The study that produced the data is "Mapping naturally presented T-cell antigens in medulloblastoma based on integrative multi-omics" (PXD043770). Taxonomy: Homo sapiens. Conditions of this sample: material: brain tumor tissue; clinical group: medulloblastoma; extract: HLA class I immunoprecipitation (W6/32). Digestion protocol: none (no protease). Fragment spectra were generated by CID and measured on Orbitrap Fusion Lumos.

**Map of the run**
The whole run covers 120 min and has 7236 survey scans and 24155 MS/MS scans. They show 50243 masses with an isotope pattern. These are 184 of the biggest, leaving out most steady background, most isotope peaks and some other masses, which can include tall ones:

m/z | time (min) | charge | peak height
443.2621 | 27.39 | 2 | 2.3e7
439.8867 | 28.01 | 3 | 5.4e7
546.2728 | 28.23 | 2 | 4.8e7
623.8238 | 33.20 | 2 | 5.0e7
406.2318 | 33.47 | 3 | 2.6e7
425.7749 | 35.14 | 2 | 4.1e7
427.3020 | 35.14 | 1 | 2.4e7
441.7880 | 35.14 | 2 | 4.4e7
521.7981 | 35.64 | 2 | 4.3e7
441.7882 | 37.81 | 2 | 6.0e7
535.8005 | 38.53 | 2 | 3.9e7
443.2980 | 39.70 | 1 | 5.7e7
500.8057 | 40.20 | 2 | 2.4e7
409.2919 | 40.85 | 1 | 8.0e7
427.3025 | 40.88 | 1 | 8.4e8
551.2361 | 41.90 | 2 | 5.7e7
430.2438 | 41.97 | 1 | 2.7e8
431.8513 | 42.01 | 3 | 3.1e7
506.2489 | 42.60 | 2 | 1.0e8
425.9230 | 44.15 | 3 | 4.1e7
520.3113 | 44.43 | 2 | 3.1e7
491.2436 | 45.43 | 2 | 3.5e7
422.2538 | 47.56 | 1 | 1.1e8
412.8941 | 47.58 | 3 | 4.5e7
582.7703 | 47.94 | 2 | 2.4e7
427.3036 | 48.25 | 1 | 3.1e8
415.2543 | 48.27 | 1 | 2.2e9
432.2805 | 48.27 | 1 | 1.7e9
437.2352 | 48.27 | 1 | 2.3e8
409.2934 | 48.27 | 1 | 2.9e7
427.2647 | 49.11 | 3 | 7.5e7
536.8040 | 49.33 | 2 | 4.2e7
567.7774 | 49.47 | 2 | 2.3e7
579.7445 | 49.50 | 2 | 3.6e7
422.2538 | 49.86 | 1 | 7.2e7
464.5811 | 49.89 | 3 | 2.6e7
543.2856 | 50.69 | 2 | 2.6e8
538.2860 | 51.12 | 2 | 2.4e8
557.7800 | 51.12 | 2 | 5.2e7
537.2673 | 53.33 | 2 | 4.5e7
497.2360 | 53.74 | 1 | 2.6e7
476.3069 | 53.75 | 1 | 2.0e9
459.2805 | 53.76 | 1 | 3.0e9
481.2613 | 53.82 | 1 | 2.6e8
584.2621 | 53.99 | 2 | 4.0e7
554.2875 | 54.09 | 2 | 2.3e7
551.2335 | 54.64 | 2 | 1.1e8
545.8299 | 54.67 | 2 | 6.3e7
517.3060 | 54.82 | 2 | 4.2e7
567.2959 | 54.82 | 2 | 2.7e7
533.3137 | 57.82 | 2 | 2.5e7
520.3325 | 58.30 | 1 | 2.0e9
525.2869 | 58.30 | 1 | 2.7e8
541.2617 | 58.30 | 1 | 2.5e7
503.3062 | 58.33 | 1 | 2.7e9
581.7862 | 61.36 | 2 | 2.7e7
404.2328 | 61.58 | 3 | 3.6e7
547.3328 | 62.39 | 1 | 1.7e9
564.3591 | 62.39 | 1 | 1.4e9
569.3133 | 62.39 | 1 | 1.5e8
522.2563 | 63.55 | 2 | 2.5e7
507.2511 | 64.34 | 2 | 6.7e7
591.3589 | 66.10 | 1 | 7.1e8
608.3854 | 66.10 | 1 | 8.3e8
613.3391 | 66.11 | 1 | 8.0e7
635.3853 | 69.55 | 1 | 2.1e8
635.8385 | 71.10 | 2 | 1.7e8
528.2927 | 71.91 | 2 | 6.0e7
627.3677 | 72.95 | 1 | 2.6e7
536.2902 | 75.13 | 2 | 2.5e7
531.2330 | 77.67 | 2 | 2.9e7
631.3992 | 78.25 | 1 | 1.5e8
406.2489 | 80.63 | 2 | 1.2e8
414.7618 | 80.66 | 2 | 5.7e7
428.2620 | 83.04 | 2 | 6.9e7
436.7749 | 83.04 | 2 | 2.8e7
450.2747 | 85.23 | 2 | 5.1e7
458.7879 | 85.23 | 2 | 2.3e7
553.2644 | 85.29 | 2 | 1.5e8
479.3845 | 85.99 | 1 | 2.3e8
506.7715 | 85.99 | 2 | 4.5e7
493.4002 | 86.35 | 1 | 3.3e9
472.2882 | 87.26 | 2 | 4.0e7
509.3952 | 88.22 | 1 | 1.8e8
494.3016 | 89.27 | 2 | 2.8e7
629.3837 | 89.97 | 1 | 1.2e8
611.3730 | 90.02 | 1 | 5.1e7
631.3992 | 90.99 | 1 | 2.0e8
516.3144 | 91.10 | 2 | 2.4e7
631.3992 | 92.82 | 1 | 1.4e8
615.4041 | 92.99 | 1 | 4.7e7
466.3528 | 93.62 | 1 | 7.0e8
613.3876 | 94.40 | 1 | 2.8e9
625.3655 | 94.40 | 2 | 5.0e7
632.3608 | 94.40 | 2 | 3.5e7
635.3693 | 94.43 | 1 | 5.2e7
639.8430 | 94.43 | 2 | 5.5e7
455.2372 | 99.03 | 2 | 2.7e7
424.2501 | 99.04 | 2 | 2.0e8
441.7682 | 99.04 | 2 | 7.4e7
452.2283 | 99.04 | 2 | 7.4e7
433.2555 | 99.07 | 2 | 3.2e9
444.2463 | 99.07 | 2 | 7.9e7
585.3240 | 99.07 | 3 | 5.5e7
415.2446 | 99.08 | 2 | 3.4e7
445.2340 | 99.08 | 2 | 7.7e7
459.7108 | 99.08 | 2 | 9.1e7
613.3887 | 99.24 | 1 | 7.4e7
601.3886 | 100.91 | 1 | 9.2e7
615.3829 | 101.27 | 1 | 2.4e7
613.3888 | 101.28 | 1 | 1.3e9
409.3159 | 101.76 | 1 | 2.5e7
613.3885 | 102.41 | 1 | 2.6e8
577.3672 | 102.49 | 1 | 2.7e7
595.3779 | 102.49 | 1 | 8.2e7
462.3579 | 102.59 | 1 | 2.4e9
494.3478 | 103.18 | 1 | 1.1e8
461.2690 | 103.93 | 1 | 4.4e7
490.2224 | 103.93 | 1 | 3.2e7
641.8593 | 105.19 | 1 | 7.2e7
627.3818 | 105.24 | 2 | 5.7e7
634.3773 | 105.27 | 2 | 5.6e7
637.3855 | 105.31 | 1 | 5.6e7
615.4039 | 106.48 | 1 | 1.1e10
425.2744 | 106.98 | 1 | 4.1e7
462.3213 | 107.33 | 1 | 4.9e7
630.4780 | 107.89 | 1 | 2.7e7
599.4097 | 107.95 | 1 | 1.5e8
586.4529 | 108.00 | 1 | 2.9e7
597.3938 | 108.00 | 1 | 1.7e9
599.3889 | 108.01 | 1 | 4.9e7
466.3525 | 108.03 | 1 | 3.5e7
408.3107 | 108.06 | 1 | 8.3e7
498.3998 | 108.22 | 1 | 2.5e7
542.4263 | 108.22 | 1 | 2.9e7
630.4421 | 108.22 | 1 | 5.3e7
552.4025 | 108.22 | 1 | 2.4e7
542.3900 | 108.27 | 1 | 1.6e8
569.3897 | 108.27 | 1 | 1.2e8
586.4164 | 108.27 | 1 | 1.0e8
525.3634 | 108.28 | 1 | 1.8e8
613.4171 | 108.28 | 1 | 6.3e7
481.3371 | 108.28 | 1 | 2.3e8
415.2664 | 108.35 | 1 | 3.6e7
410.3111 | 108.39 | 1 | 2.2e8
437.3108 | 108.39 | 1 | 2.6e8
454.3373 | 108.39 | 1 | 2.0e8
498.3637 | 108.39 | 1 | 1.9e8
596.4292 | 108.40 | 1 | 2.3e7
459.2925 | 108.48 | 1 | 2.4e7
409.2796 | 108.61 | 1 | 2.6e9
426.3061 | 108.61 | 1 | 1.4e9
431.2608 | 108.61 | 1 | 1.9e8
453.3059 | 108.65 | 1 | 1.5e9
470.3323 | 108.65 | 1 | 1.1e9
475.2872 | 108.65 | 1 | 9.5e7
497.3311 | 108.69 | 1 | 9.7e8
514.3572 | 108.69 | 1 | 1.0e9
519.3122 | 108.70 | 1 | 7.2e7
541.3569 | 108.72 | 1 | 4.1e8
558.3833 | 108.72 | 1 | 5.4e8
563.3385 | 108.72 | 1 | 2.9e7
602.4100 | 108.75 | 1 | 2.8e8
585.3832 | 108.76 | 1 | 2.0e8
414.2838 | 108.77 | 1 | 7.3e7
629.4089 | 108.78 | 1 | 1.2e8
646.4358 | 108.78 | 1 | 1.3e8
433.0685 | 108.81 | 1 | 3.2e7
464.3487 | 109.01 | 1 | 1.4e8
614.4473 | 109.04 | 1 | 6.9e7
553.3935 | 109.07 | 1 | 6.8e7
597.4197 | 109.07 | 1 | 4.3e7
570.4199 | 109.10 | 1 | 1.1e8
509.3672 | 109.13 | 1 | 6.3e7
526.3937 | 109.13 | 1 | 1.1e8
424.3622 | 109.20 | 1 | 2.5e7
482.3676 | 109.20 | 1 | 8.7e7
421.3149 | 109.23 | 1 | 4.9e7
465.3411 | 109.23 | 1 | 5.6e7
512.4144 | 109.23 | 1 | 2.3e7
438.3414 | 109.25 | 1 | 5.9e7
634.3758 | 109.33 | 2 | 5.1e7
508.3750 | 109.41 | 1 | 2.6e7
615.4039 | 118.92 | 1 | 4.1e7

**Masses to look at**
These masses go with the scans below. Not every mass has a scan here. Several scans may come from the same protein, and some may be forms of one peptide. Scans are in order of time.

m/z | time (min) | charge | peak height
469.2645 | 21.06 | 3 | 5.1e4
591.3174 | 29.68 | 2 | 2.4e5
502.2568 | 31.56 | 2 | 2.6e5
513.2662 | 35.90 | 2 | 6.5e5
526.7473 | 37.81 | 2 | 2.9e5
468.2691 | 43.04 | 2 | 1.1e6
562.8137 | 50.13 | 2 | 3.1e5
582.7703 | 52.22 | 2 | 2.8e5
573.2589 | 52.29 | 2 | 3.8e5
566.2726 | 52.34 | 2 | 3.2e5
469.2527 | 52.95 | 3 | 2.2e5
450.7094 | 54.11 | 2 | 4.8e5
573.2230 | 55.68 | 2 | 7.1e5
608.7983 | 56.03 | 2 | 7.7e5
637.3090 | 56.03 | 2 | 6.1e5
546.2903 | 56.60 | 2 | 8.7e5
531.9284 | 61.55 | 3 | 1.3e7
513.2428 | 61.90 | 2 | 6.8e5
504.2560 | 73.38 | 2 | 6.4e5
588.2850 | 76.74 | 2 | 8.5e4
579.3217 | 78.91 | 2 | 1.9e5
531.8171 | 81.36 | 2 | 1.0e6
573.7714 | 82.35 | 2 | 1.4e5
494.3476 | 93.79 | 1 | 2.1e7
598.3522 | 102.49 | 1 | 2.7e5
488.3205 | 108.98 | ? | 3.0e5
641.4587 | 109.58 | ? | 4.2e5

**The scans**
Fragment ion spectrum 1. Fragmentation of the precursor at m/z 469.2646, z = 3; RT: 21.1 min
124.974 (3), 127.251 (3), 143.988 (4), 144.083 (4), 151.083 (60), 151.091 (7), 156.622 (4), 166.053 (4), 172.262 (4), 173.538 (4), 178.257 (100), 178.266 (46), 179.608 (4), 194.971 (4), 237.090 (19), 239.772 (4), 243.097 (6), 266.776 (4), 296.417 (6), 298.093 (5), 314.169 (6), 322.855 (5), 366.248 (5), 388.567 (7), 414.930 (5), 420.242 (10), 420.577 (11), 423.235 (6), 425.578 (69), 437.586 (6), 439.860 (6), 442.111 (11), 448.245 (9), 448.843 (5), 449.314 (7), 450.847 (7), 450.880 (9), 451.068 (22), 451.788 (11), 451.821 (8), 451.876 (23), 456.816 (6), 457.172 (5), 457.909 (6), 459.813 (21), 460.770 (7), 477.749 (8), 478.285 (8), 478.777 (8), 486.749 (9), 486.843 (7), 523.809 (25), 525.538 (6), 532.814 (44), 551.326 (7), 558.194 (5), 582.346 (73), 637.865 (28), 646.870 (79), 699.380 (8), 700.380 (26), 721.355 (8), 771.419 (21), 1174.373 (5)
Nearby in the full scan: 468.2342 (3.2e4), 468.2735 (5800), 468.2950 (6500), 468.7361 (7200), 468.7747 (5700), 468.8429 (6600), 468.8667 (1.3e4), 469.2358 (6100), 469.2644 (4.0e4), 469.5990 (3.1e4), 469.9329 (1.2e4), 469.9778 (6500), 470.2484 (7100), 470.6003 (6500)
Ion assignments: 423.235 [y3 +RTF], 551.326 [y4 +K], 532.814 [y8++], 582.346 [y9++ +V], 388.567 [y9+++], 646.870 [y10++ +E], 243.097 [b2 +(ac)-AE], 523.809 [y8-H2O++], 637.865 [y10-H2O++], 314.169 [a3]
Match: (ac)-AEVEQKKKRTF (firm)
From: Small ribosomal subunit protein uS19 (RPS15, P62841)

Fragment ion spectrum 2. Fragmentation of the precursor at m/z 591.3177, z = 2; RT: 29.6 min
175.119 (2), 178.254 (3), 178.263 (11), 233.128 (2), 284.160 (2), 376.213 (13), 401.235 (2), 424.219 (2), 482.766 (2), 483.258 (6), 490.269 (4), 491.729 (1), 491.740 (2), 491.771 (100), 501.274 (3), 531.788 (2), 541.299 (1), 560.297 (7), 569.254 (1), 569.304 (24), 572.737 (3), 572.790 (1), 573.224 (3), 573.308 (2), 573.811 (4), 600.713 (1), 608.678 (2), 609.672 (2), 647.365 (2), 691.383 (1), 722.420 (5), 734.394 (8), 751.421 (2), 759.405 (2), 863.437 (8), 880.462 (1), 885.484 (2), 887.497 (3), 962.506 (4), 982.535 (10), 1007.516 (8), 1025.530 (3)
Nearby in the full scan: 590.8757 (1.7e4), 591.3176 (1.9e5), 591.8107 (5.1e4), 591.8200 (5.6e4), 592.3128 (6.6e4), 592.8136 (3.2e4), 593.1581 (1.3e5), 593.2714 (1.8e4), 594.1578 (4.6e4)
Ion assignments: 175.119 [y1 +R], 751.421 [y6], 376.213 [y6++], 880.462 [y7 +E], 490.269 [y8++ +V], 1007.516 [b9], 647.365 [y5-NH3], 734.394 [y6-NH3], 863.437 [y7-NH3], 962.506 [y8-NH3], 531.788 [y9-H2O++], 284.160 [b3-H2O]
Match: TTVESSFVRR (good)
From: Smoothelin (SMTN, P53814)

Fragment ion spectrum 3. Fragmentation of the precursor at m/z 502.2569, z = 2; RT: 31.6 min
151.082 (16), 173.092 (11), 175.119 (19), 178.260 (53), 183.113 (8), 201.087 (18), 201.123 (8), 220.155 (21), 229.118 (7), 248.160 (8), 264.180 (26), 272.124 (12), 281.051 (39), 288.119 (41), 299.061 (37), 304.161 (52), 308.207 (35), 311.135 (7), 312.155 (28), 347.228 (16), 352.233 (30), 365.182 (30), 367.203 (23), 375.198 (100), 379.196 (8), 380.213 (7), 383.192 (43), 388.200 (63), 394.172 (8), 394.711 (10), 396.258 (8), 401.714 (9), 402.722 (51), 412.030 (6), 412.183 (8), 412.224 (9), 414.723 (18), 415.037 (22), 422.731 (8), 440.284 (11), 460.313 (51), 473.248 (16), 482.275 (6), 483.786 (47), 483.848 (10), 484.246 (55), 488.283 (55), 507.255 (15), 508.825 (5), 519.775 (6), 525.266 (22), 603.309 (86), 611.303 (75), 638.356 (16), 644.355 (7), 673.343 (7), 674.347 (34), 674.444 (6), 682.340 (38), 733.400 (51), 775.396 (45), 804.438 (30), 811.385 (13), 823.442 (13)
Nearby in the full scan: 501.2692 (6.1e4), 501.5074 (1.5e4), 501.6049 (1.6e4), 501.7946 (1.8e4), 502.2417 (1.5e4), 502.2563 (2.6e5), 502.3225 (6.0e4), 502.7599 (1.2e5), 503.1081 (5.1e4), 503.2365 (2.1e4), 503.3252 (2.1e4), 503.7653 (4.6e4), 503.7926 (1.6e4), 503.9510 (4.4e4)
Ion assignments: 175.119 [y1 +R], 304.161 [y2 +E], 375.198 [y3 +A], 488.283 [y4 +L], 603.309 [y5 +D], 674.347 [y6 +A], 775.396 [y7 +T], 388.200 [y7++], 229.118 [b2 +EV], 379.196 [y7-H2O++], 312.155 [b3-H2O], 383.192 [b4-H2O], 611.303 [b6-H2O], 682.340 [b7-H2O], 811.385 [b8-H2O], 201.123 [a2], 173.092 [internal TA], 288.119 [internal TAD]
Match: EVTADLAER (firm)
From: Smoothelin (SMTN, P53814)
Probably co-isolated: AEAPLRGQY, charge 2, m/z 502.76; its peaks: 201.087 [b2], 272.124 [b3], 733.400 [y6], 804.438 [y7], 823.442 [b8]

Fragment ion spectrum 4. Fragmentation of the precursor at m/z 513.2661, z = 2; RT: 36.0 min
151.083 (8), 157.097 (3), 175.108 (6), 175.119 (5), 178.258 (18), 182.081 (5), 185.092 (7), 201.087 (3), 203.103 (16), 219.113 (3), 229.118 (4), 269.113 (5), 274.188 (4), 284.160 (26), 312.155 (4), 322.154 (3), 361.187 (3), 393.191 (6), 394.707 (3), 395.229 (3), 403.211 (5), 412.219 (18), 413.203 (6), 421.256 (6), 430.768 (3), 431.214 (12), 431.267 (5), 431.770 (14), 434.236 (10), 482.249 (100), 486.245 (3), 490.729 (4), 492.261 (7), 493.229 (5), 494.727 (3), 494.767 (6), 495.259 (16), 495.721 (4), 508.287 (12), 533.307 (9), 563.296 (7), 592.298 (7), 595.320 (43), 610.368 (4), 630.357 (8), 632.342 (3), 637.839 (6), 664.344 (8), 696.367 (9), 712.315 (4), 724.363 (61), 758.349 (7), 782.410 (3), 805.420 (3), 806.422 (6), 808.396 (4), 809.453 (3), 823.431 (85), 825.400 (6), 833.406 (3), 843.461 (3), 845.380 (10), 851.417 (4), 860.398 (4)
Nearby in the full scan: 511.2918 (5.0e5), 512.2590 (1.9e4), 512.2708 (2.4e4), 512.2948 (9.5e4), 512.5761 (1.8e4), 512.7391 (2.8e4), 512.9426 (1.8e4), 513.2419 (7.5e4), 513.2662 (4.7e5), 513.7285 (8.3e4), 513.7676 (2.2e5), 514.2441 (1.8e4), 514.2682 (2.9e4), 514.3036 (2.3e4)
Relative to scan 2, the neutral mass is about 156.10 Da lighter. Shared peaks include scan 2's y1. Moved by the same mass, divided by the ion's charge: that scan's b9 to 851.417 (b8 here), y6 to 595.320 (y5 here), y7 to 724.363 (y6 here), y8++ to 412.219 (y7++ here).
Ion assignments: 175.119 [y1 +R], 274.188 [y2 +V], 421.256 [y3 +F], 508.287 [y4 +S], 595.320 [y5 +S], 724.363 [y6 +E], 823.431 [y7 +V], 412.219 [y7++], 203.103 [b2 +TT], 431.214 [b4 +VE], 851.417 [b8], 805.420 [y7-H2O], 403.211 [y7-H2O++], 185.092 [b2-H2O], 284.160 [b3-H2O], 413.203 [b4-H2O], 833.406 [b8-H2O], 175.108 [a2], 229.118 [internal VE]
Match: TTVESSFVR (firm)
From: Smoothelin (SMTN, P53814)
Probably co-isolated: DTLYVGTTR, charge 2, m/z 513.27; its peaks: 434.236 [y4], 493.229 [b4], 533.307 [y5], 592.298 [b5], 696.367 [y6], 809.453 [y7]

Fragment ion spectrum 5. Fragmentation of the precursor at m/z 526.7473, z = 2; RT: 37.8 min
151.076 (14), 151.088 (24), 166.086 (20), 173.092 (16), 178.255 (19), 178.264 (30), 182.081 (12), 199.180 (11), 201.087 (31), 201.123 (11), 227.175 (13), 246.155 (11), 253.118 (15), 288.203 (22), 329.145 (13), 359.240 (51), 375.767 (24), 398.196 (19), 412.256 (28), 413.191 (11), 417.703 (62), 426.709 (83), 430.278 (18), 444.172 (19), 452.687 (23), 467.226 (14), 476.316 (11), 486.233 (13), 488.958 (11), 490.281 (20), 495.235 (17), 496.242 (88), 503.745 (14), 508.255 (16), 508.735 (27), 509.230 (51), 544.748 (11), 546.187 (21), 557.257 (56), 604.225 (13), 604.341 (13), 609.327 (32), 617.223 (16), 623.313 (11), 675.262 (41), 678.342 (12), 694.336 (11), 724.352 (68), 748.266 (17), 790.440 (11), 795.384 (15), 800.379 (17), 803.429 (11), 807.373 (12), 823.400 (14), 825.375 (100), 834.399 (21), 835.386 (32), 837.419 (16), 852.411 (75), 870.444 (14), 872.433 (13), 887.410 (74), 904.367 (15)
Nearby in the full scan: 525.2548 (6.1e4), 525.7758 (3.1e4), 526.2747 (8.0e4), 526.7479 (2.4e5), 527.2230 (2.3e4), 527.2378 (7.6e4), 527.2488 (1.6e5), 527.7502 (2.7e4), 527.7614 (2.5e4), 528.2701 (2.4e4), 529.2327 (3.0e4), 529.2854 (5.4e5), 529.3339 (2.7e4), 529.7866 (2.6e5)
Ion assignments: 166.086 [y1 +F], 253.118 [y2 +S], 496.242 [y4 +KD], 609.327 [y5 +I], 724.352 [y6 +D], 852.411 [y7 +Q], 426.709 [y7++], 201.087 [b2 +AE], 329.145 [b3 +Q], 444.172 [b4 +D], 557.257 [b5 +I], 800.379 [b7 +KD], 887.410 [b8 +S], 834.399 [y7-H2O], 835.386 [y7-NH3], 417.703 [y7-H2O++], 173.092 [a2]
Match: AEQDIKDSF (firm)
From: Zinc finger protein 100 (ZNF100, Q8IYN0)

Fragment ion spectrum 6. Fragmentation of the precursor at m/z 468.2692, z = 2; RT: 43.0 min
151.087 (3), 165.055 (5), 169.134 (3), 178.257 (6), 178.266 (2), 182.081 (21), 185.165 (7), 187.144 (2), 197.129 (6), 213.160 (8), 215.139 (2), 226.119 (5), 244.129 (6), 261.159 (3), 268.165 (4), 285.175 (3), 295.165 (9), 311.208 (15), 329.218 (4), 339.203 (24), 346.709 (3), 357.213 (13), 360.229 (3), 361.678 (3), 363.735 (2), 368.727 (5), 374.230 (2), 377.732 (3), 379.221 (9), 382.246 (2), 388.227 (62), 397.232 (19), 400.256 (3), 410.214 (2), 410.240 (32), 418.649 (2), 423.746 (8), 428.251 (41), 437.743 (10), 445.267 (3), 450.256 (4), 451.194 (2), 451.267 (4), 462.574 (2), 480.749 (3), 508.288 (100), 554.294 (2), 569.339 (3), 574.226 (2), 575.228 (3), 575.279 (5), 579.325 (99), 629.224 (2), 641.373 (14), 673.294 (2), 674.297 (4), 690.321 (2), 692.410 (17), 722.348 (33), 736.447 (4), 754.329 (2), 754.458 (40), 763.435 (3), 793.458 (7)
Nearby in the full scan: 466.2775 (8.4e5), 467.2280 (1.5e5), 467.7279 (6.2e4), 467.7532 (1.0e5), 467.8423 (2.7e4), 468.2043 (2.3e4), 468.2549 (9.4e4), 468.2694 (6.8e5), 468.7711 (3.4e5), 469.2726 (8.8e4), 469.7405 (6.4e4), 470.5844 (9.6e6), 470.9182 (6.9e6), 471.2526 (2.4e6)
Ion assignments: 182.081 [y1 +Y], 295.165 [y2 +L], 451.267 [y3 +R], 508.288 [y4 +G], 579.325 [y5 +A], 692.410 [y6 +L], 346.709 [y6++], 793.458 [y7 +T], 397.232 [y7++], 244.129 [b3 +AAT], 357.213 [b4 +L], 428.251 [b5 +A], 641.373 [b7 +GR], 754.458 [b8 +L], 377.732 [b8++], 388.227 [y7-H2O++], 423.746 [y8-H2O++], 226.119 [b3-H2O], 339.203 [b4-H2O], 410.240 [b5-H2O], 736.447 [b8-H2O], 368.727 [b8-H2O++], 329.218 [a4], 400.256 [a5], 187.144 [internal TL-CO], 197.129 [internal TL-H2O], 215.139 [internal TL]
Match: AATLAGRLY (firm)
From: Smoothelin (SMTN, P53814)

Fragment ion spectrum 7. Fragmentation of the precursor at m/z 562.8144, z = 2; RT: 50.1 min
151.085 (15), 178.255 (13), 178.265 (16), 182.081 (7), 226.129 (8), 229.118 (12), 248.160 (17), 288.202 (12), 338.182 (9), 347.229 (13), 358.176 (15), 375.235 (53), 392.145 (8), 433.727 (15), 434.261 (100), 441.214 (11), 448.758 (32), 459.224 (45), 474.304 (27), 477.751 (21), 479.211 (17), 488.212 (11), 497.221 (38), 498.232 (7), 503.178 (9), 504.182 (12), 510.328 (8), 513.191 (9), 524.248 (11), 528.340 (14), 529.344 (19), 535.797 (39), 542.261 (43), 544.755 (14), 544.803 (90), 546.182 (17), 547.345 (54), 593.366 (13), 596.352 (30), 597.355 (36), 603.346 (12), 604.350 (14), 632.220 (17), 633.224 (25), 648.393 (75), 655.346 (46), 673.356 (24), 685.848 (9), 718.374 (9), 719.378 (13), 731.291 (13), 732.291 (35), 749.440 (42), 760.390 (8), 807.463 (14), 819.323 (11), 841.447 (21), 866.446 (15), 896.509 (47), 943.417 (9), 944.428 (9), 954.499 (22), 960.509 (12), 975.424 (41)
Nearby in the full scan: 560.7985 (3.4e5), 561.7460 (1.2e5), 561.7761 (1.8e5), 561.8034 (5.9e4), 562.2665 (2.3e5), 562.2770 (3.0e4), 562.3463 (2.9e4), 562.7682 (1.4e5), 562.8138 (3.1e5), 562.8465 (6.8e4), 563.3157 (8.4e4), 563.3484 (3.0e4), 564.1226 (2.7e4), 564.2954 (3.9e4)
Ion assignments: 248.160 [y2 +TK], 347.229 [y3 +V], 434.261 [y4 +S], 547.345 [y5 +L], 648.393 [y6 +T], 749.440 [y7 +T], 896.509 [y8 +F], 448.758 [y8++], 229.118 [b2 +EV], 358.176 [b3-H2O], 459.224 [b4-H2O], 673.356 [b6-H2O], 760.390 [b7-H2O], 960.509 [b9-H2O]
Match: EVFTTLSVTK (firm)
From: Thioredoxin reductase 1, cytoplasmic (TXNRD1, Q16881)
Probably co-isolated: EEFDEVSRI, charge 2, m/z 562.27; its peaks: 288.202 [y2], 375.235 [y3], 474.304 [y4], 603.346 [y5], 718.374 [y6]

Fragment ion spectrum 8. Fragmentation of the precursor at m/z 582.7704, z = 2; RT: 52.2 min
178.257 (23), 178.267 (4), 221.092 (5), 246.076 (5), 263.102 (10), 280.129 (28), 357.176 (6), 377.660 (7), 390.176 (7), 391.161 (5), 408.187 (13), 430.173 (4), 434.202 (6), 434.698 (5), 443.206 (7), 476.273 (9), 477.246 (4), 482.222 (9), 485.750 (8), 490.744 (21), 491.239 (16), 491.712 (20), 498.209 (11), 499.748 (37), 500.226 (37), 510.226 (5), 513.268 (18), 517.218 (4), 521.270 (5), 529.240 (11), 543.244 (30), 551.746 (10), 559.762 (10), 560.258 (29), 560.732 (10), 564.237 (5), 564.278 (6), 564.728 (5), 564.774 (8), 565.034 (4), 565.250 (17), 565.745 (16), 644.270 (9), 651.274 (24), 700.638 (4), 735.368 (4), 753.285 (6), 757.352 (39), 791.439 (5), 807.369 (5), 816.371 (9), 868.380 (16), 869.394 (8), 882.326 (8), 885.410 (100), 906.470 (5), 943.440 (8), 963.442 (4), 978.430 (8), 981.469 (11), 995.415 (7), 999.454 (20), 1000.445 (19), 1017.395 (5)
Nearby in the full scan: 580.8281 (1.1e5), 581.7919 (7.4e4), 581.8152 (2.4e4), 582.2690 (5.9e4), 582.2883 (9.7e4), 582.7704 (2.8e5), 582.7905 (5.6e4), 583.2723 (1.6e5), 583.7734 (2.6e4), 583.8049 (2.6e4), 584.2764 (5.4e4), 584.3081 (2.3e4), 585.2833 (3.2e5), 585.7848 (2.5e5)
Ion assignments: 280.129 [y2 +NF], 408.187 [y3 +Q], 521.270 [y4 +I], 735.368 [y6 +VD], 430.173 [b3 +YEH], 529.240 [b4 +V], 644.270 [b5 +D], 757.352 [b6 +I], 885.410 [b7 +Q], 443.206 [b7++], 999.454 [b8 +N], 500.226 [b8++], 263.102 [y2-NH3], 390.176 [y3-H2O], 391.161 [y3-NH3], 868.380 [b7-NH3], 434.202 [b7-H2O++], 434.698 [b7-NH3++], 491.712 [b8-NH3++], 357.176 [internal DIQ]
Match: YEHVDIQNF (firm)
From: Smoothelin (SMTN, P53814) (or a close relative)

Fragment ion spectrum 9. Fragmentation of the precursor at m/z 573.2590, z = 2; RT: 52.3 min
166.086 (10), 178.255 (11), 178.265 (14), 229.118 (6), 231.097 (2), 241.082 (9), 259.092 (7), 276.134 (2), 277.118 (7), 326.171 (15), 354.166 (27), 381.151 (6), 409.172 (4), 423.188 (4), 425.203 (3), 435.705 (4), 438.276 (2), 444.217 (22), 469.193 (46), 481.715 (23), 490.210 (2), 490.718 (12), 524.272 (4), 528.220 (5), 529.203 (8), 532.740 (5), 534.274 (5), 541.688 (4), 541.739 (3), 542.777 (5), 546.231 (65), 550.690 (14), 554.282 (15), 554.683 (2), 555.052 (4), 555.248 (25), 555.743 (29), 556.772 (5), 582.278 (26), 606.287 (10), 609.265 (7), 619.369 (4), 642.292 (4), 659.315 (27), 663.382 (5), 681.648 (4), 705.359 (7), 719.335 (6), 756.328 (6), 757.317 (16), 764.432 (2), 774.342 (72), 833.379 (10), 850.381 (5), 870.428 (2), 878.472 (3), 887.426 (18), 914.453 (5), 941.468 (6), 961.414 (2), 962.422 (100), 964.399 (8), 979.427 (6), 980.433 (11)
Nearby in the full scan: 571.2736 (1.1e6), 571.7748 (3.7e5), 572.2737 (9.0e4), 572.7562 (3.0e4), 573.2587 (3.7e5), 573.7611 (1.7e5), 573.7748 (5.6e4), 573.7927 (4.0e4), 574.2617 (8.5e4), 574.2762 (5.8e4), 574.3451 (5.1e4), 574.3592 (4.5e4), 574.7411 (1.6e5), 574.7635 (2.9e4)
Ion assignments: 166.086 [y1 +F], 409.172 [y3 +NE], 546.231 [y4 +H], 659.315 [y5 +I], 774.342 [y6 +D], 887.426 [y7 +I], 444.217 [y7++], 259.092 [b2 +EE], 980.433 [b8], 490.718 [b8++], 277.118 [y2-H2O], 528.220 [y4-H2O], 529.203 [y4-NH3], 642.292 [y5-NH3], 756.328 [y6-H2O], 757.317 [y6-NH3], 435.705 [y7-NH3++], 241.082 [b2-H2O], 354.166 [b3-H2O], 469.193 [b4-H2O], 582.278 [b5-H2O], 719.335 [b6-H2O], 833.379 [b7-H2O], 962.422 [b8-H2O], 481.715 [b8-H2O++], 231.097 [a2], 229.118 [internal ID], 381.151 [internal HNE]
Match: EEIDIHNEF (firm)
From: Polyphosphoinositide phosphatase (FIG4, Q92562)

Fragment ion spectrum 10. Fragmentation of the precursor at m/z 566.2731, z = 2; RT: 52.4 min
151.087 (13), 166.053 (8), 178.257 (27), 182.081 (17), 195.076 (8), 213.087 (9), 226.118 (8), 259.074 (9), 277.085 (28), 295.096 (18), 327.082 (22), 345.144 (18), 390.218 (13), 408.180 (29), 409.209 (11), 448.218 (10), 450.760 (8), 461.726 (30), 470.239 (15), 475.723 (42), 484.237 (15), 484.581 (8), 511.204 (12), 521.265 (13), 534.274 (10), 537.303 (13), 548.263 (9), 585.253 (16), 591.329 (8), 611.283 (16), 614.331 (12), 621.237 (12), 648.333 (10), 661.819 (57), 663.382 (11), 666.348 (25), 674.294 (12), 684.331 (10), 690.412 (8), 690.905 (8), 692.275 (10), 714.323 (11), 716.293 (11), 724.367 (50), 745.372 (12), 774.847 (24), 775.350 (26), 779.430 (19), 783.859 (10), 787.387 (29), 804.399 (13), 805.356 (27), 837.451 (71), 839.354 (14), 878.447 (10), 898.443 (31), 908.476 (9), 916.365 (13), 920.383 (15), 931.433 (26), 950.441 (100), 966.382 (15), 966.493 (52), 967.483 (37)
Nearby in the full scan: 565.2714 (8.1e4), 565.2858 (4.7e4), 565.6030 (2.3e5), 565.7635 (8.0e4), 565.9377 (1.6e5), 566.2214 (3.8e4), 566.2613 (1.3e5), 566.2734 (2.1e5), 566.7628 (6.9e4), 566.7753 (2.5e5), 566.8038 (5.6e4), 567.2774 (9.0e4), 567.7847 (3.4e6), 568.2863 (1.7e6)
Ion assignments: 166.053 [y1 +M(ox)], 295.096 [y2 +E], 408.180 [y3 +L], 521.265 [y4 +L], 684.331 [y5 +Y], 448.218 [b4], 611.283 [b5 +Y], 724.367 [b6 +L], 837.451 [b7 +L], 966.493 [b8 +E], 277.085 [y2-H2O], 534.274 [parent-CH4SO++]
Match: FGKDYLLEM(ox) (firm)
From: ABC-type organic anion transporter ABCA8 (ABCA8, O94911) (or a close relative)

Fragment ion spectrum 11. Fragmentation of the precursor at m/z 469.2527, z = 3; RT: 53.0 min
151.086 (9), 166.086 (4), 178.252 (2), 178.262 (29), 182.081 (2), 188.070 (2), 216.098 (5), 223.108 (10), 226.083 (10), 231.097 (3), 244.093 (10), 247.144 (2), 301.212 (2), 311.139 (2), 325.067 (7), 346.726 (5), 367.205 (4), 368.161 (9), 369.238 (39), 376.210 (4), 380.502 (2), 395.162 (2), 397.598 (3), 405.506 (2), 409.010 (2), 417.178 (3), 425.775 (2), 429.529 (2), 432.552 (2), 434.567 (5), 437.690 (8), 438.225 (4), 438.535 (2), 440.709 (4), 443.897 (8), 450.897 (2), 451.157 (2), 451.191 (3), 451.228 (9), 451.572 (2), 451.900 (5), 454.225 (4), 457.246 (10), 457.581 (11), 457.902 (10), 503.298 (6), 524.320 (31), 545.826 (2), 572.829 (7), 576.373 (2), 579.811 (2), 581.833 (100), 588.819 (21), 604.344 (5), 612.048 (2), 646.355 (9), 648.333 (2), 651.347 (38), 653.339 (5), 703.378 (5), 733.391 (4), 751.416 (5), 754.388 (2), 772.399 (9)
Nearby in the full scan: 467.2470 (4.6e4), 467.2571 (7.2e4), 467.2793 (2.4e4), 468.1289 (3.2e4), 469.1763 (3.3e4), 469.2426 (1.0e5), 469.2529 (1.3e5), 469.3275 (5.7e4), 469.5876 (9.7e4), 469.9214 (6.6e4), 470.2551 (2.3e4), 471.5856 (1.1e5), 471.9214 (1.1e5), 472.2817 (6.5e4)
Ion assignments: 182.081 [y1 +Y], 346.726 [y5++], 524.320 [y8++ +LNQ], 581.833 [y9++ +D], 646.355 [y10++ +E], 244.093 [b2 +NE], 572.829 [y9-H2O++], 226.083 [b2-H2O], 216.098 [a2], 703.378 [parent++]
Match: NEDLNQLIKRY (firm)
From: Nucleolar complex protein 3 homolog (NOC3L, Q8WTT2)

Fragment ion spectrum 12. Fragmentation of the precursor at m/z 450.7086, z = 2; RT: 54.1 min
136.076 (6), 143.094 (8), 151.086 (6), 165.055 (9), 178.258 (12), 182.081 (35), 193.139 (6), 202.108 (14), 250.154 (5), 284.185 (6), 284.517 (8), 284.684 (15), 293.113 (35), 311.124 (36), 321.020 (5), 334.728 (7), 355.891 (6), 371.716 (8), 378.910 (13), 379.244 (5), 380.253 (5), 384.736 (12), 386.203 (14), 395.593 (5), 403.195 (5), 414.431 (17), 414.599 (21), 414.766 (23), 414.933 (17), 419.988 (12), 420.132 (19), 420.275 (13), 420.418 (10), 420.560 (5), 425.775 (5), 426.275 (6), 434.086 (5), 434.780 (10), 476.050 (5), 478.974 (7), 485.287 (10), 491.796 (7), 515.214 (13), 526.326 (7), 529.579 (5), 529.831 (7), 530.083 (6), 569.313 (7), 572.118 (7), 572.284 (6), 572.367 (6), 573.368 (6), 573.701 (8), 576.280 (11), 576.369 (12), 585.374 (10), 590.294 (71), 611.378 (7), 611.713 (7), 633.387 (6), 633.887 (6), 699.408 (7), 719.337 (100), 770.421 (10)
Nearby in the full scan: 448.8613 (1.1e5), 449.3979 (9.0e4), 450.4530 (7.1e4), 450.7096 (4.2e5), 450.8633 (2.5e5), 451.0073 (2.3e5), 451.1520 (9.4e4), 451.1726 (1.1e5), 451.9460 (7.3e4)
Ion assignments: 182.081 [y1 +Y], 311.124 [y2 +E], 515.214 [y4 +GF], 386.203 [b4], 590.294 [b6 +GF], 719.337 [b7 +E], 293.113 [y2-H2O], 572.284 [b6-H2O], 136.076 [Y immonium]
Match: QSAVGFEY (fair)
From: Src substrate cortactin (CTTN, Q14247), if the peptide is right

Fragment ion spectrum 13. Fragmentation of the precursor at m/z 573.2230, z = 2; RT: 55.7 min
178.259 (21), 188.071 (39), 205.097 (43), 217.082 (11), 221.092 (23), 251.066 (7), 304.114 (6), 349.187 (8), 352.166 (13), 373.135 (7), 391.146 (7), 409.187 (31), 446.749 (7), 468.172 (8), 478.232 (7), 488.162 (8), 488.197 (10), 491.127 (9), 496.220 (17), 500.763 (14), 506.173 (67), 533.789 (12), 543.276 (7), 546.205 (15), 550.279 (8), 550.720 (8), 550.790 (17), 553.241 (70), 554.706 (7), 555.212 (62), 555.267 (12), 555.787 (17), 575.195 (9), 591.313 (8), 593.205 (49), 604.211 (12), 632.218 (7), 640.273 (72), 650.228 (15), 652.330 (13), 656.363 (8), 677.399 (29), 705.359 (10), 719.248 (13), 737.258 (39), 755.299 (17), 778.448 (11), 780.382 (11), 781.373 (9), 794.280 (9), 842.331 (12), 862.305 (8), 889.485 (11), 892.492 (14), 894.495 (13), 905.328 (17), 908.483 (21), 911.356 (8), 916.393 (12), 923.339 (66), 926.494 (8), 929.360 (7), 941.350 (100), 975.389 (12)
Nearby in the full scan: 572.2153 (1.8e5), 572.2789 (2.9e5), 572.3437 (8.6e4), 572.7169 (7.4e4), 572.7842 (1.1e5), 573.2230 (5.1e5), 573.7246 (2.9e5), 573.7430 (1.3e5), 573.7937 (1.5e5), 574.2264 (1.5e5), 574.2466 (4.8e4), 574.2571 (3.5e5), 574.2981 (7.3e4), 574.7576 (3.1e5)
Ion assignments: 205.097 [y1 +W], 352.166 [y2 +F], 409.187 [y3 +G], 496.220 [y4 +S], 553.241 [y5 +G], 640.273 [y6 +S], 755.299 [y7 +D], 842.331 [y8 +S], 929.360 [y9 +S], 217.082 [b2 +SE], 304.114 [b3 +S], 391.146 [b4 +S], 506.173 [b5 +D], 593.205 [b6 +S], 650.228 [b7 +G], 737.258 [b8 +S], 794.280 [b9 +G], 941.350 [b10 +F], 911.356 [y9-H2O], 373.135 [b4-H2O], 488.162 [b5-H2O], 575.195 [b6-H2O], 632.218 [b7-H2O], 719.248 [b8-H2O], 923.339 [b10-H2O]
Match: SESSDSGSGFW (firm)
From: Interferon alpha-inducible protein 6 (IFI6, P09912)

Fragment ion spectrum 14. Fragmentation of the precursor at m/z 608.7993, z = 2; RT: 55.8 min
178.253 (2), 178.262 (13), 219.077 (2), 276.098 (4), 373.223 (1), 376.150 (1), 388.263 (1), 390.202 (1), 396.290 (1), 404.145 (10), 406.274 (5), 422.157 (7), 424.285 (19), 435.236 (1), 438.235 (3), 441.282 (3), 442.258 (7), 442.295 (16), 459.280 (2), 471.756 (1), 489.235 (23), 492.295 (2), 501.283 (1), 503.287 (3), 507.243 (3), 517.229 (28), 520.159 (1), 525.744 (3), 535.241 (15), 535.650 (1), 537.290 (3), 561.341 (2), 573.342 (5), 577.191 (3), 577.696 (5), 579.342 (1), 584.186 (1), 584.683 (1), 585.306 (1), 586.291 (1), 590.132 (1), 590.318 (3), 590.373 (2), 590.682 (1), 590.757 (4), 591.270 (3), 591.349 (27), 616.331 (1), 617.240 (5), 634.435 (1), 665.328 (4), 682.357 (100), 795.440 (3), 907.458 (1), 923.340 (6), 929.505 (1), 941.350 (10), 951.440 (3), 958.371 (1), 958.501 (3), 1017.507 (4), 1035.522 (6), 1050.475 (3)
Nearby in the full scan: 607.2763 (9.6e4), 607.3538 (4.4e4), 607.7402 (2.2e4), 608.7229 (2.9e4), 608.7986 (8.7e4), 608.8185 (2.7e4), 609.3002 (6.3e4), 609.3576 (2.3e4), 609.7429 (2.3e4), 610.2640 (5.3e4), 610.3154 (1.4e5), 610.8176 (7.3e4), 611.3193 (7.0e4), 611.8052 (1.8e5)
Ion assignments: 438.235 [y3 +KQY], 585.306 [y4 +F], 682.357 [y5 +P], 795.440 [y6 +I], 958.501 [y7 +Y], 422.157 [b3 +EEY], 535.241 [b4 +I], 907.458 [b7 +PFK], 1035.522 [b8 +Q], 665.328 [y5-NH3], 404.145 [b3-H2O], 517.229 [b4-H2O], 1017.507 [b8-H2O], 507.243 [a4], 373.223 [internal PFK], 501.283 [internal PFKQ]
Match: EEYIPFKQY (firm)
From: Glutathione peroxidase 3 (GPX3, P22352)

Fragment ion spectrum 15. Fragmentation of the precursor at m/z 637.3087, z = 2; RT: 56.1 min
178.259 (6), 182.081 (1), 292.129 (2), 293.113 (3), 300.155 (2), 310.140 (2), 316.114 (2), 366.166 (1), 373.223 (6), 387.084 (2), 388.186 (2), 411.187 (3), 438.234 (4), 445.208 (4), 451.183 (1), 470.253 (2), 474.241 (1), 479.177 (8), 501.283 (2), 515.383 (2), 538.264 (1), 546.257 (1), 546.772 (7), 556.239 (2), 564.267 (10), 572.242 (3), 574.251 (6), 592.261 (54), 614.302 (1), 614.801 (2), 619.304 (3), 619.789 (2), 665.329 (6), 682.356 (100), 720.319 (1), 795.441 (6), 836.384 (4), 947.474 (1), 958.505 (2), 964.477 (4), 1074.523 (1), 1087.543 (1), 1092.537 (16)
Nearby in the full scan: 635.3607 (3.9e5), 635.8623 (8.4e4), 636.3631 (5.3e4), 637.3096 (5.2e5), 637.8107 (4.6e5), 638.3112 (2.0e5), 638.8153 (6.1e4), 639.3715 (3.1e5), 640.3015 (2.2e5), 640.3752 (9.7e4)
Relative to scan 14, the neutral mass is about 57.02 Da heavier. The peaks in common include that scan's y3, y5, y6 and y7. Moved by the same mass: scan 14's b3 to 479.177 (b4 here), b4 to 592.261 (b5 here), b7 to 964.477 (b8 here), b8 to 1092.537 (b9 here).
Ion assignments: 182.081 [y1 +Y], 310.140 [y2 +Q], 438.234 [y3 +K], 682.356 [y5 +PF], 795.441 [y6 +I], 958.505 [y7 +Y], 1087.543 [y8 +E], 316.114 [b3 +GEE], 479.177 [b4 +Y], 592.261 [b5 +I], 836.384 [b7 +PF], 964.477 [b8 +K], 1092.537 [b9 +Q], 546.772 [b9++], 292.129 [y2-H2O], 293.113 [y2-NH3], 665.329 [y5-NH3], 574.251 [b5-H2O], 1074.523 [b9-H2O], 538.264 [b9-NH3++], 451.183 [a4], 564.267 [a5], 373.223 [internal PFK], 501.283 [internal PFKQ]
Match: GEEYIPFKQY (firm)
From: Glutathione peroxidase 3 (GPX3, P22352)

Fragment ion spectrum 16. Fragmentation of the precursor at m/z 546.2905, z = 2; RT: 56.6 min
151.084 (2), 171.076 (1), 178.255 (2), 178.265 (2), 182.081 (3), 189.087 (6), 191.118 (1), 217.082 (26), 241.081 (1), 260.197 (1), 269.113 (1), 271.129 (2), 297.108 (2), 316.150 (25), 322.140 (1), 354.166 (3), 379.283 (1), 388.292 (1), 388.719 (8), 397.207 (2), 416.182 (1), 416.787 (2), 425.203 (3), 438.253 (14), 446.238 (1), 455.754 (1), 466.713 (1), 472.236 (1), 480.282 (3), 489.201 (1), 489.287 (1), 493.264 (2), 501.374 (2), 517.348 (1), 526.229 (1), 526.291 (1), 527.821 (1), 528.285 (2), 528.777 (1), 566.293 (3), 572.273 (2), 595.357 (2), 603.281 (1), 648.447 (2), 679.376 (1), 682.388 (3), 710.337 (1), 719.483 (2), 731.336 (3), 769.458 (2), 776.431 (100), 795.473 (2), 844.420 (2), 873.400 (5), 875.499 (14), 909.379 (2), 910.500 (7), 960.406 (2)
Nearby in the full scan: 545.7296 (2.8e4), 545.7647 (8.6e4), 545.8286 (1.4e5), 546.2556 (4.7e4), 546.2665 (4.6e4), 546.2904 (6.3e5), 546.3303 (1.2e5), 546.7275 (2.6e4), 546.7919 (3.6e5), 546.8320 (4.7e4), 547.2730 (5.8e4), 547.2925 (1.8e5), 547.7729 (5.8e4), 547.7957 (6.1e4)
Ion assignments: 182.081 [y1 +Y], 297.108 [y2 +D], 566.293 [y4 +RL], 679.376 [y5 +I], 776.431 [y6 +P], 388.719 [y6++], 875.499 [y7 +V], 438.253 [y7++], 217.082 [b2 +SE], 316.150 [b3 +V], 526.291 [b5 +PI], 682.388 [b6 +R], 795.473 [b7 +L], 910.500 [b8 +D], 455.754 [b8++], 189.087 [a2], 595.357 [internal PIRLD]
Match: SEVPIRLDY (firm)
From: Autophagy-related protein 2 homolog B (ATG2B, Q96BY7)
Probably co-isolated: EEIAFLKKL, charge 2, m/z 545.83; its peaks: 260.197 [y2], 388.292 [y3], 501.374 [y4], 648.447 [y5], 719.483 [y6]

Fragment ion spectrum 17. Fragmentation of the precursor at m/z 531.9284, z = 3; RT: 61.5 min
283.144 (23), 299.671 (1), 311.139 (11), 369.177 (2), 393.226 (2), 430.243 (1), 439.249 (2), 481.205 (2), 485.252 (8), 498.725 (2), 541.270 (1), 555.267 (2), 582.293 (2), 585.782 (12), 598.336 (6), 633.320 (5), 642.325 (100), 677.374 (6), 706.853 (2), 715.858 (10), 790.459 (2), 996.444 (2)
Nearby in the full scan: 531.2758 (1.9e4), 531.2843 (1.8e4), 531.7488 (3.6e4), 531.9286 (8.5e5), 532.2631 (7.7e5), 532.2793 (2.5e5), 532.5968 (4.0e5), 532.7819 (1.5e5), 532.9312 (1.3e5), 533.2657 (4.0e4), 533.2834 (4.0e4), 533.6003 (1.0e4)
Ion assignments: 485.252 [y3 +FRY], 598.336 [y4 +I], 299.671 [y4++], 585.782 [y9++], 642.325 [y10++ +I], 715.858 [y11++ +F], 311.139 [b2 +YF], 996.444 [b8], 498.725 [b8++], 555.267 [b9++ +I], 706.853 [b11++ +FR], 633.320 [y10-H2O++], 283.144 [a2]
Match: YFIDRDGEIFRY (firm)
From: BTB/POZ domain-containing protein KCTD15 (KCTD15, Q96SI1)

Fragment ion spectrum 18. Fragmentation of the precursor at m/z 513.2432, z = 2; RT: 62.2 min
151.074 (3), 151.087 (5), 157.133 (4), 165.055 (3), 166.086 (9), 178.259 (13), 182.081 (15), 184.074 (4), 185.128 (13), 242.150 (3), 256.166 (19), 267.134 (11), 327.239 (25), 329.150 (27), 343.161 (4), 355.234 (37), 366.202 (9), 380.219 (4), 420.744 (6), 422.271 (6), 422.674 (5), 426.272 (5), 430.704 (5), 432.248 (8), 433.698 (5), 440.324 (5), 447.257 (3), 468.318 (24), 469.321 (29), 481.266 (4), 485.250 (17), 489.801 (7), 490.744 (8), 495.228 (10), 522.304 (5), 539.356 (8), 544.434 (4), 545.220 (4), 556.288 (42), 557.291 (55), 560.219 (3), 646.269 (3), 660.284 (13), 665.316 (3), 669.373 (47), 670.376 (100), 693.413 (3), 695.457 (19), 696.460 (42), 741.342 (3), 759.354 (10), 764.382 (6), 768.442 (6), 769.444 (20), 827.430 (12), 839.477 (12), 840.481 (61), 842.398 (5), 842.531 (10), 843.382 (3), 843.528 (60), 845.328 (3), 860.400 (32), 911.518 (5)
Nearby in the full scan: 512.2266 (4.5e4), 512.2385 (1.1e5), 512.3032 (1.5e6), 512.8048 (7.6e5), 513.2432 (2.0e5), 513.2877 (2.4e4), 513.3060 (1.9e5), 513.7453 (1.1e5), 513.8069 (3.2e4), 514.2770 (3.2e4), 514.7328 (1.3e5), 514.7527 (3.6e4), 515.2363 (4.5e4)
Ion assignments: 166.086 [y1 +F], 267.134 [y2 +T], 380.219 [y3 +L], 481.266 [y4 +T], 343.161 [b3 +NEV], 545.220 [b5 +DS], 646.269 [b6 +T], 759.354 [b7 +L], 860.400 [b8 +T], 665.316 [y6-H2O], 764.382 [y7-H2O], 741.342 [b7-H2O], 843.382 [b8-NH3]
Match: NEVDSTLTF (good)
From: Succinate dehydrogenase [ubiquinone] iron-sulfur subunit, mitochondrial (SDHB, P21912)
Probably co-isolated: IAAVIARFY, charge 2, m/z 512.30; its peaks: 182.081 [y1], 185.128 [b2], 256.166 [b3], 329.150 [y2], 355.234 [b4], 468.318 [b5], 485.250 [y3], 539.356 [b6], 556.288 [y4], 669.373 [y5], 695.457 [b7], 768.442 [y6], 839.477 [y7], 842.531 [b8]

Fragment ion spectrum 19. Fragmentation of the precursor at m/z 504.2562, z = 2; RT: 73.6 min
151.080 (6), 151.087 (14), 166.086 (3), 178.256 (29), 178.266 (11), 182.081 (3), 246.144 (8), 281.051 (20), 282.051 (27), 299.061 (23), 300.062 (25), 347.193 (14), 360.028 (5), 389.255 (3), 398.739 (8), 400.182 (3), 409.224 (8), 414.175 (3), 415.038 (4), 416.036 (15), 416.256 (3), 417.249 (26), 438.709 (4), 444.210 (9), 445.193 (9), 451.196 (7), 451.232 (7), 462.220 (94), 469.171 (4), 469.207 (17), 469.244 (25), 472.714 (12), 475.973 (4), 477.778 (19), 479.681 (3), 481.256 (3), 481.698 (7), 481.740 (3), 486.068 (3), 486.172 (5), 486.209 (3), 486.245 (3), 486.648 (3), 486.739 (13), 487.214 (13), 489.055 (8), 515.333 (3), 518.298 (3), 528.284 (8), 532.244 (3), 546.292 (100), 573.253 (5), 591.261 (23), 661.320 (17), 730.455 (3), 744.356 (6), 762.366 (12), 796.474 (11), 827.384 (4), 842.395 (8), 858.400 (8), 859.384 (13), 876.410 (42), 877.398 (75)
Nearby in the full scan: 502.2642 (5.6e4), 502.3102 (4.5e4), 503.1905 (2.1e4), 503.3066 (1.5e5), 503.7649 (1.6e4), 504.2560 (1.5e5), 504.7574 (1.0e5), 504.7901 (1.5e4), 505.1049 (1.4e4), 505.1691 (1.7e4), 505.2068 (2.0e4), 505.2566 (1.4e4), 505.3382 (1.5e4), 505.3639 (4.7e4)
Ion assignments: 246.144 [y2 +NL], 347.193 [y3 +T], 462.220 [y4 +D], 591.261 [y5 +E], 417.249 [b4], 546.292 [b5 +E], 661.320 [b6 +D], 762.366 [b7 +T], 876.410 [b8 +N], 444.210 [y4-H2O], 445.193 [y4-NH3], 573.253 [y5-H2O], 528.284 [b5-H2O], 744.356 [b7-H2O], 858.400 [b8-H2O], 859.384 [b8-NH3], 389.255 [a4], 518.298 [a5]
Match: VGLFEDTNL (firm)
From: Histone H3.3 (H3-3A, P84243) (or a close relative)

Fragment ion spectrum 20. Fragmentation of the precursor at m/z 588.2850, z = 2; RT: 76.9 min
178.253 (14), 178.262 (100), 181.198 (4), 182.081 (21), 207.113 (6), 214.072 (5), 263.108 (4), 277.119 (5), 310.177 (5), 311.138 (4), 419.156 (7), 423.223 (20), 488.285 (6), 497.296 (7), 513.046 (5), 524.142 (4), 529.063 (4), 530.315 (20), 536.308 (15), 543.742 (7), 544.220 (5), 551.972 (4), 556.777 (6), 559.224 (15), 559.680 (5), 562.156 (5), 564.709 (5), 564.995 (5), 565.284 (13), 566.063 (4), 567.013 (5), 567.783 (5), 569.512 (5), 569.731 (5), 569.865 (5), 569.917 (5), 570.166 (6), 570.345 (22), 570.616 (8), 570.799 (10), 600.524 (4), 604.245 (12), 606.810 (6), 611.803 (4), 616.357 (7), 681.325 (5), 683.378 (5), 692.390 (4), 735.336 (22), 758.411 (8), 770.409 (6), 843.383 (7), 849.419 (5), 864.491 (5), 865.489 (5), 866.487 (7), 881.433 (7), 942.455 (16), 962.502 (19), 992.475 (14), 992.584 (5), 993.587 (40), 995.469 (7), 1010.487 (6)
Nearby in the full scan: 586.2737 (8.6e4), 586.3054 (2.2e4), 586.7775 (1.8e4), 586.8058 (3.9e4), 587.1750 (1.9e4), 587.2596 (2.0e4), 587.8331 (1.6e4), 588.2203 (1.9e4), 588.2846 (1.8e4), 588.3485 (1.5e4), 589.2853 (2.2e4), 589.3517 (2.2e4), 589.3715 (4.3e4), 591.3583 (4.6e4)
Ion assignments: 423.223 [y3 +KEF], 536.308 [y4 +L], 683.378 [y5 +F], 770.409 [y6 +S], 881.433 [b7], 1010.487 [b8 +E], 277.119 [y2-H2O], 735.336 [b6-H2O], 992.475 [b8-H2O]
Match: EEFSFLKEF (firm)
From: Neuroserpin (SERPINI1, Q99574)

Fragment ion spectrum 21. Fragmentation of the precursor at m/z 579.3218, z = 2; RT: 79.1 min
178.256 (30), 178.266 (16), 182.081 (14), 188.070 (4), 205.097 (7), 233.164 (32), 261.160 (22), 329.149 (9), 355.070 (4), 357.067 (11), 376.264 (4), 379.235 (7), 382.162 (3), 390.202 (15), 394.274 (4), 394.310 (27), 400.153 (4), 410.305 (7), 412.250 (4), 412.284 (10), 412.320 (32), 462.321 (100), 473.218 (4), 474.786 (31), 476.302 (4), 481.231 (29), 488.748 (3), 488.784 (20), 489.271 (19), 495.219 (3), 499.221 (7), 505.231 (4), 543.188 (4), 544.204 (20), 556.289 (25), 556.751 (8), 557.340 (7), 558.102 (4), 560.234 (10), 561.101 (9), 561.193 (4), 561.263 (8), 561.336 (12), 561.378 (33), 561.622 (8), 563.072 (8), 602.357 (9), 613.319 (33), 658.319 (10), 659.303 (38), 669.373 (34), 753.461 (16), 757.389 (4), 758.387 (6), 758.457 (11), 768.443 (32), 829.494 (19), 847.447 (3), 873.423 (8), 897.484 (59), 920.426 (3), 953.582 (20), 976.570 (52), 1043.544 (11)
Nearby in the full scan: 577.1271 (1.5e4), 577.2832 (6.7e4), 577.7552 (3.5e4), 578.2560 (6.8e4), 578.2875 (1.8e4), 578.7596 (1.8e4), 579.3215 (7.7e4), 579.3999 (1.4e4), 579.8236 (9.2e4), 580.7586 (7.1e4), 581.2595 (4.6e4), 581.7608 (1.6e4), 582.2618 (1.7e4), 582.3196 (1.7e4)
Ion assignments: 182.081 [y1 +Y], 329.149 [y2 +F], 556.289 [y4 +RA], 669.373 [y5 +I], 768.443 [y6 +V], 897.484 [y7 +E], 261.160 [b2 +FL], 390.202 [b3 +E], 489.271 [b4 +V], 602.357 [b5 +I], 758.457 [b6 +R], 829.494 [b7 +A], 976.570 [b8 +F], 488.784 [b8++], 233.164 [a2]
Match: FLEVIRAFY (firm)
From: Protein DOP1B (DOP1B, Q9Y3R5)

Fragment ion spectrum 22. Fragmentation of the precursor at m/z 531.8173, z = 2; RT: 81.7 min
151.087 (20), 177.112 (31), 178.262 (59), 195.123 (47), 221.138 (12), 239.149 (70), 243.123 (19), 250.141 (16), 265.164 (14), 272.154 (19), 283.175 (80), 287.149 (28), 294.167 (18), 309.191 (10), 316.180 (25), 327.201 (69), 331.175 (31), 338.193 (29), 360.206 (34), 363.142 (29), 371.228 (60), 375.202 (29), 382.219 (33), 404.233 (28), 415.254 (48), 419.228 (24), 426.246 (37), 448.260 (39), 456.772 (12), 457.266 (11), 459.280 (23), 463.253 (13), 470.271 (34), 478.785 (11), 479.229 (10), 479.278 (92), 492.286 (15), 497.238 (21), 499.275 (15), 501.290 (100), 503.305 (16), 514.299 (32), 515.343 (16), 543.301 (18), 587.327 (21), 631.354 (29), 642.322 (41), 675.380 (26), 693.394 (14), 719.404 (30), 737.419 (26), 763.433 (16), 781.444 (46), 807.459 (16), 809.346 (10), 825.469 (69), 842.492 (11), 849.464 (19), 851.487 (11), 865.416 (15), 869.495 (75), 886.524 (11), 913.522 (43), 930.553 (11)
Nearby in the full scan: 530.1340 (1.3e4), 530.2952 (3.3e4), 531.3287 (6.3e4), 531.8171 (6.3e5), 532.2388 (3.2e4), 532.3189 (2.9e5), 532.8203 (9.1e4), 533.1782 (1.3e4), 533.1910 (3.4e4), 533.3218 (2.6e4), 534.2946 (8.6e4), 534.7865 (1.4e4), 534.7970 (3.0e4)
Ion assignments: -
Match: unassigned

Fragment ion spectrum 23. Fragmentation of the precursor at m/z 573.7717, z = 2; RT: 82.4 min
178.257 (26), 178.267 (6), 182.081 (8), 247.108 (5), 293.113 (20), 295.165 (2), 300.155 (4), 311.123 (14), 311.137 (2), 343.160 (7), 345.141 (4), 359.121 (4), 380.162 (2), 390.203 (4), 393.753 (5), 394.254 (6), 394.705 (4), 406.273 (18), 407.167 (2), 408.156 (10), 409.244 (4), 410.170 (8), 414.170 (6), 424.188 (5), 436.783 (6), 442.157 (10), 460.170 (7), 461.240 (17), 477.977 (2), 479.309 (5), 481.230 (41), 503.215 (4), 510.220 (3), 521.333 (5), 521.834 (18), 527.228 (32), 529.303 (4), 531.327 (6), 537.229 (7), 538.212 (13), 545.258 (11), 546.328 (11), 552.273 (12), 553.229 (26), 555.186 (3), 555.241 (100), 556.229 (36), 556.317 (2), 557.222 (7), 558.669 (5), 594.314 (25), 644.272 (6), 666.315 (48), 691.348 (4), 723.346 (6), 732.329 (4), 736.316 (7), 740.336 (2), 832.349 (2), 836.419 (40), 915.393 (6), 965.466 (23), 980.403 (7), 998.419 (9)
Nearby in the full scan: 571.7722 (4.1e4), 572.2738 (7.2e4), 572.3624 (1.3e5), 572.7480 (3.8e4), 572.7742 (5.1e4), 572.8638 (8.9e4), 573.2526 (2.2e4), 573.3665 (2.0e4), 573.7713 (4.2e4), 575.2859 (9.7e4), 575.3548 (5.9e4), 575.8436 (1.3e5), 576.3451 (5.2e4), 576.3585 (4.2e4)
Ion assignments: 182.081 [y1 +Y], 311.123 [y2 +E], 481.230 [y4 +GI], 594.314 [y5 +I], 424.188 [b3 +FFE], 553.229 [b4 +E], 666.315 [b5 +I], 836.419 [b7 +GI], 965.466 [b8 +E], 293.113 [y2-H2O], 300.155 [internal EIG]
Match: FFEEIGIEY (firm)
From: Protein FAM200C (FAM200C, Q8IZ13)

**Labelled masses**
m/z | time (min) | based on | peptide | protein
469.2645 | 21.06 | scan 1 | (ac)-AEVEQKKKRTF | RPS15
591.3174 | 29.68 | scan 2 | TTVESSFVRR | SMTN
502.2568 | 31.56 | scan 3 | EVTADLAER | SMTN
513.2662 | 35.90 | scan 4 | TTVESSFVR | SMTN
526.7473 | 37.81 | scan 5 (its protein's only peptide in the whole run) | AEQDIKDSF | ZNF100 (rests on one peptide)
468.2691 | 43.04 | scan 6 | AATLAGRLY | SMTN
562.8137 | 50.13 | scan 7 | EVFTTLSVTK | TXNRD1
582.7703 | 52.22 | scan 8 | YEHVDIQNF | SMTN (or a close relative)
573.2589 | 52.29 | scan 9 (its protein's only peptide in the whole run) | EEIDIHNEF | FIG4 (rests on one peptide)
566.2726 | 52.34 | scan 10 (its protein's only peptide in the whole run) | FGKDYLLEM(ox) | ABCA8 (or a close relative) (rests on one peptide)
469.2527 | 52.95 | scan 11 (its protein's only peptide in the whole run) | NEDLNQLIKRY | NOC3L (rests on one peptide)
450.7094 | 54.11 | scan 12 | QSAVGFEY (uncertain) | CTTN, if the peptide is right
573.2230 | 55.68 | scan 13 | SESSDSGSGFW | IFI6
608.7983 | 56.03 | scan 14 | EEYIPFKQY | GPX3
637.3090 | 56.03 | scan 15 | GEEYIPFKQY | GPX3
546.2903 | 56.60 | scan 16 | SEVPIRLDY | ATG2B
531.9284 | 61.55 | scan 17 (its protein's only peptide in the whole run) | YFIDRDGEIFRY | KCTD15 (rests on one peptide)
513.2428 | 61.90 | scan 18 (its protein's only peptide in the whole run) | NEVDSTLTF | SDHB (rests on one peptide)
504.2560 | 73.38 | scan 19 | VGLFEDTNL | H3-3A (or a close relative)
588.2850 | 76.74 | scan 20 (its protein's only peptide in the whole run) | EEFSFLKEF | SERPINI1 (rests on one peptide)
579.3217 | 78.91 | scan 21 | FLEVIRAFY | DOP1B
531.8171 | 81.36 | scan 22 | unknown | -
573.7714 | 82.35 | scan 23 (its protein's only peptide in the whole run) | FFEEIGIEY | FAM200C (rests on one peptide)
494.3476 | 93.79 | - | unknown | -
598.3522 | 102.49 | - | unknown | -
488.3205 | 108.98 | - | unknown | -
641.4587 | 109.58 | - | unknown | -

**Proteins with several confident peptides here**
- Scans 2, 3, 4, 6 and 8: 5 peptides of Smoothelin (SMTN, P53814). These scans cover residues 19-27, 125-133, 685-694 and 816-824 of its 917 residues. 1 of the peptides could also come from a close relative.
- Scans 14 and 15: 2 peptides of Glutathione peroxidase 3 (GPX3, P22352). These scans cover residues 50-59 of its 226 residues.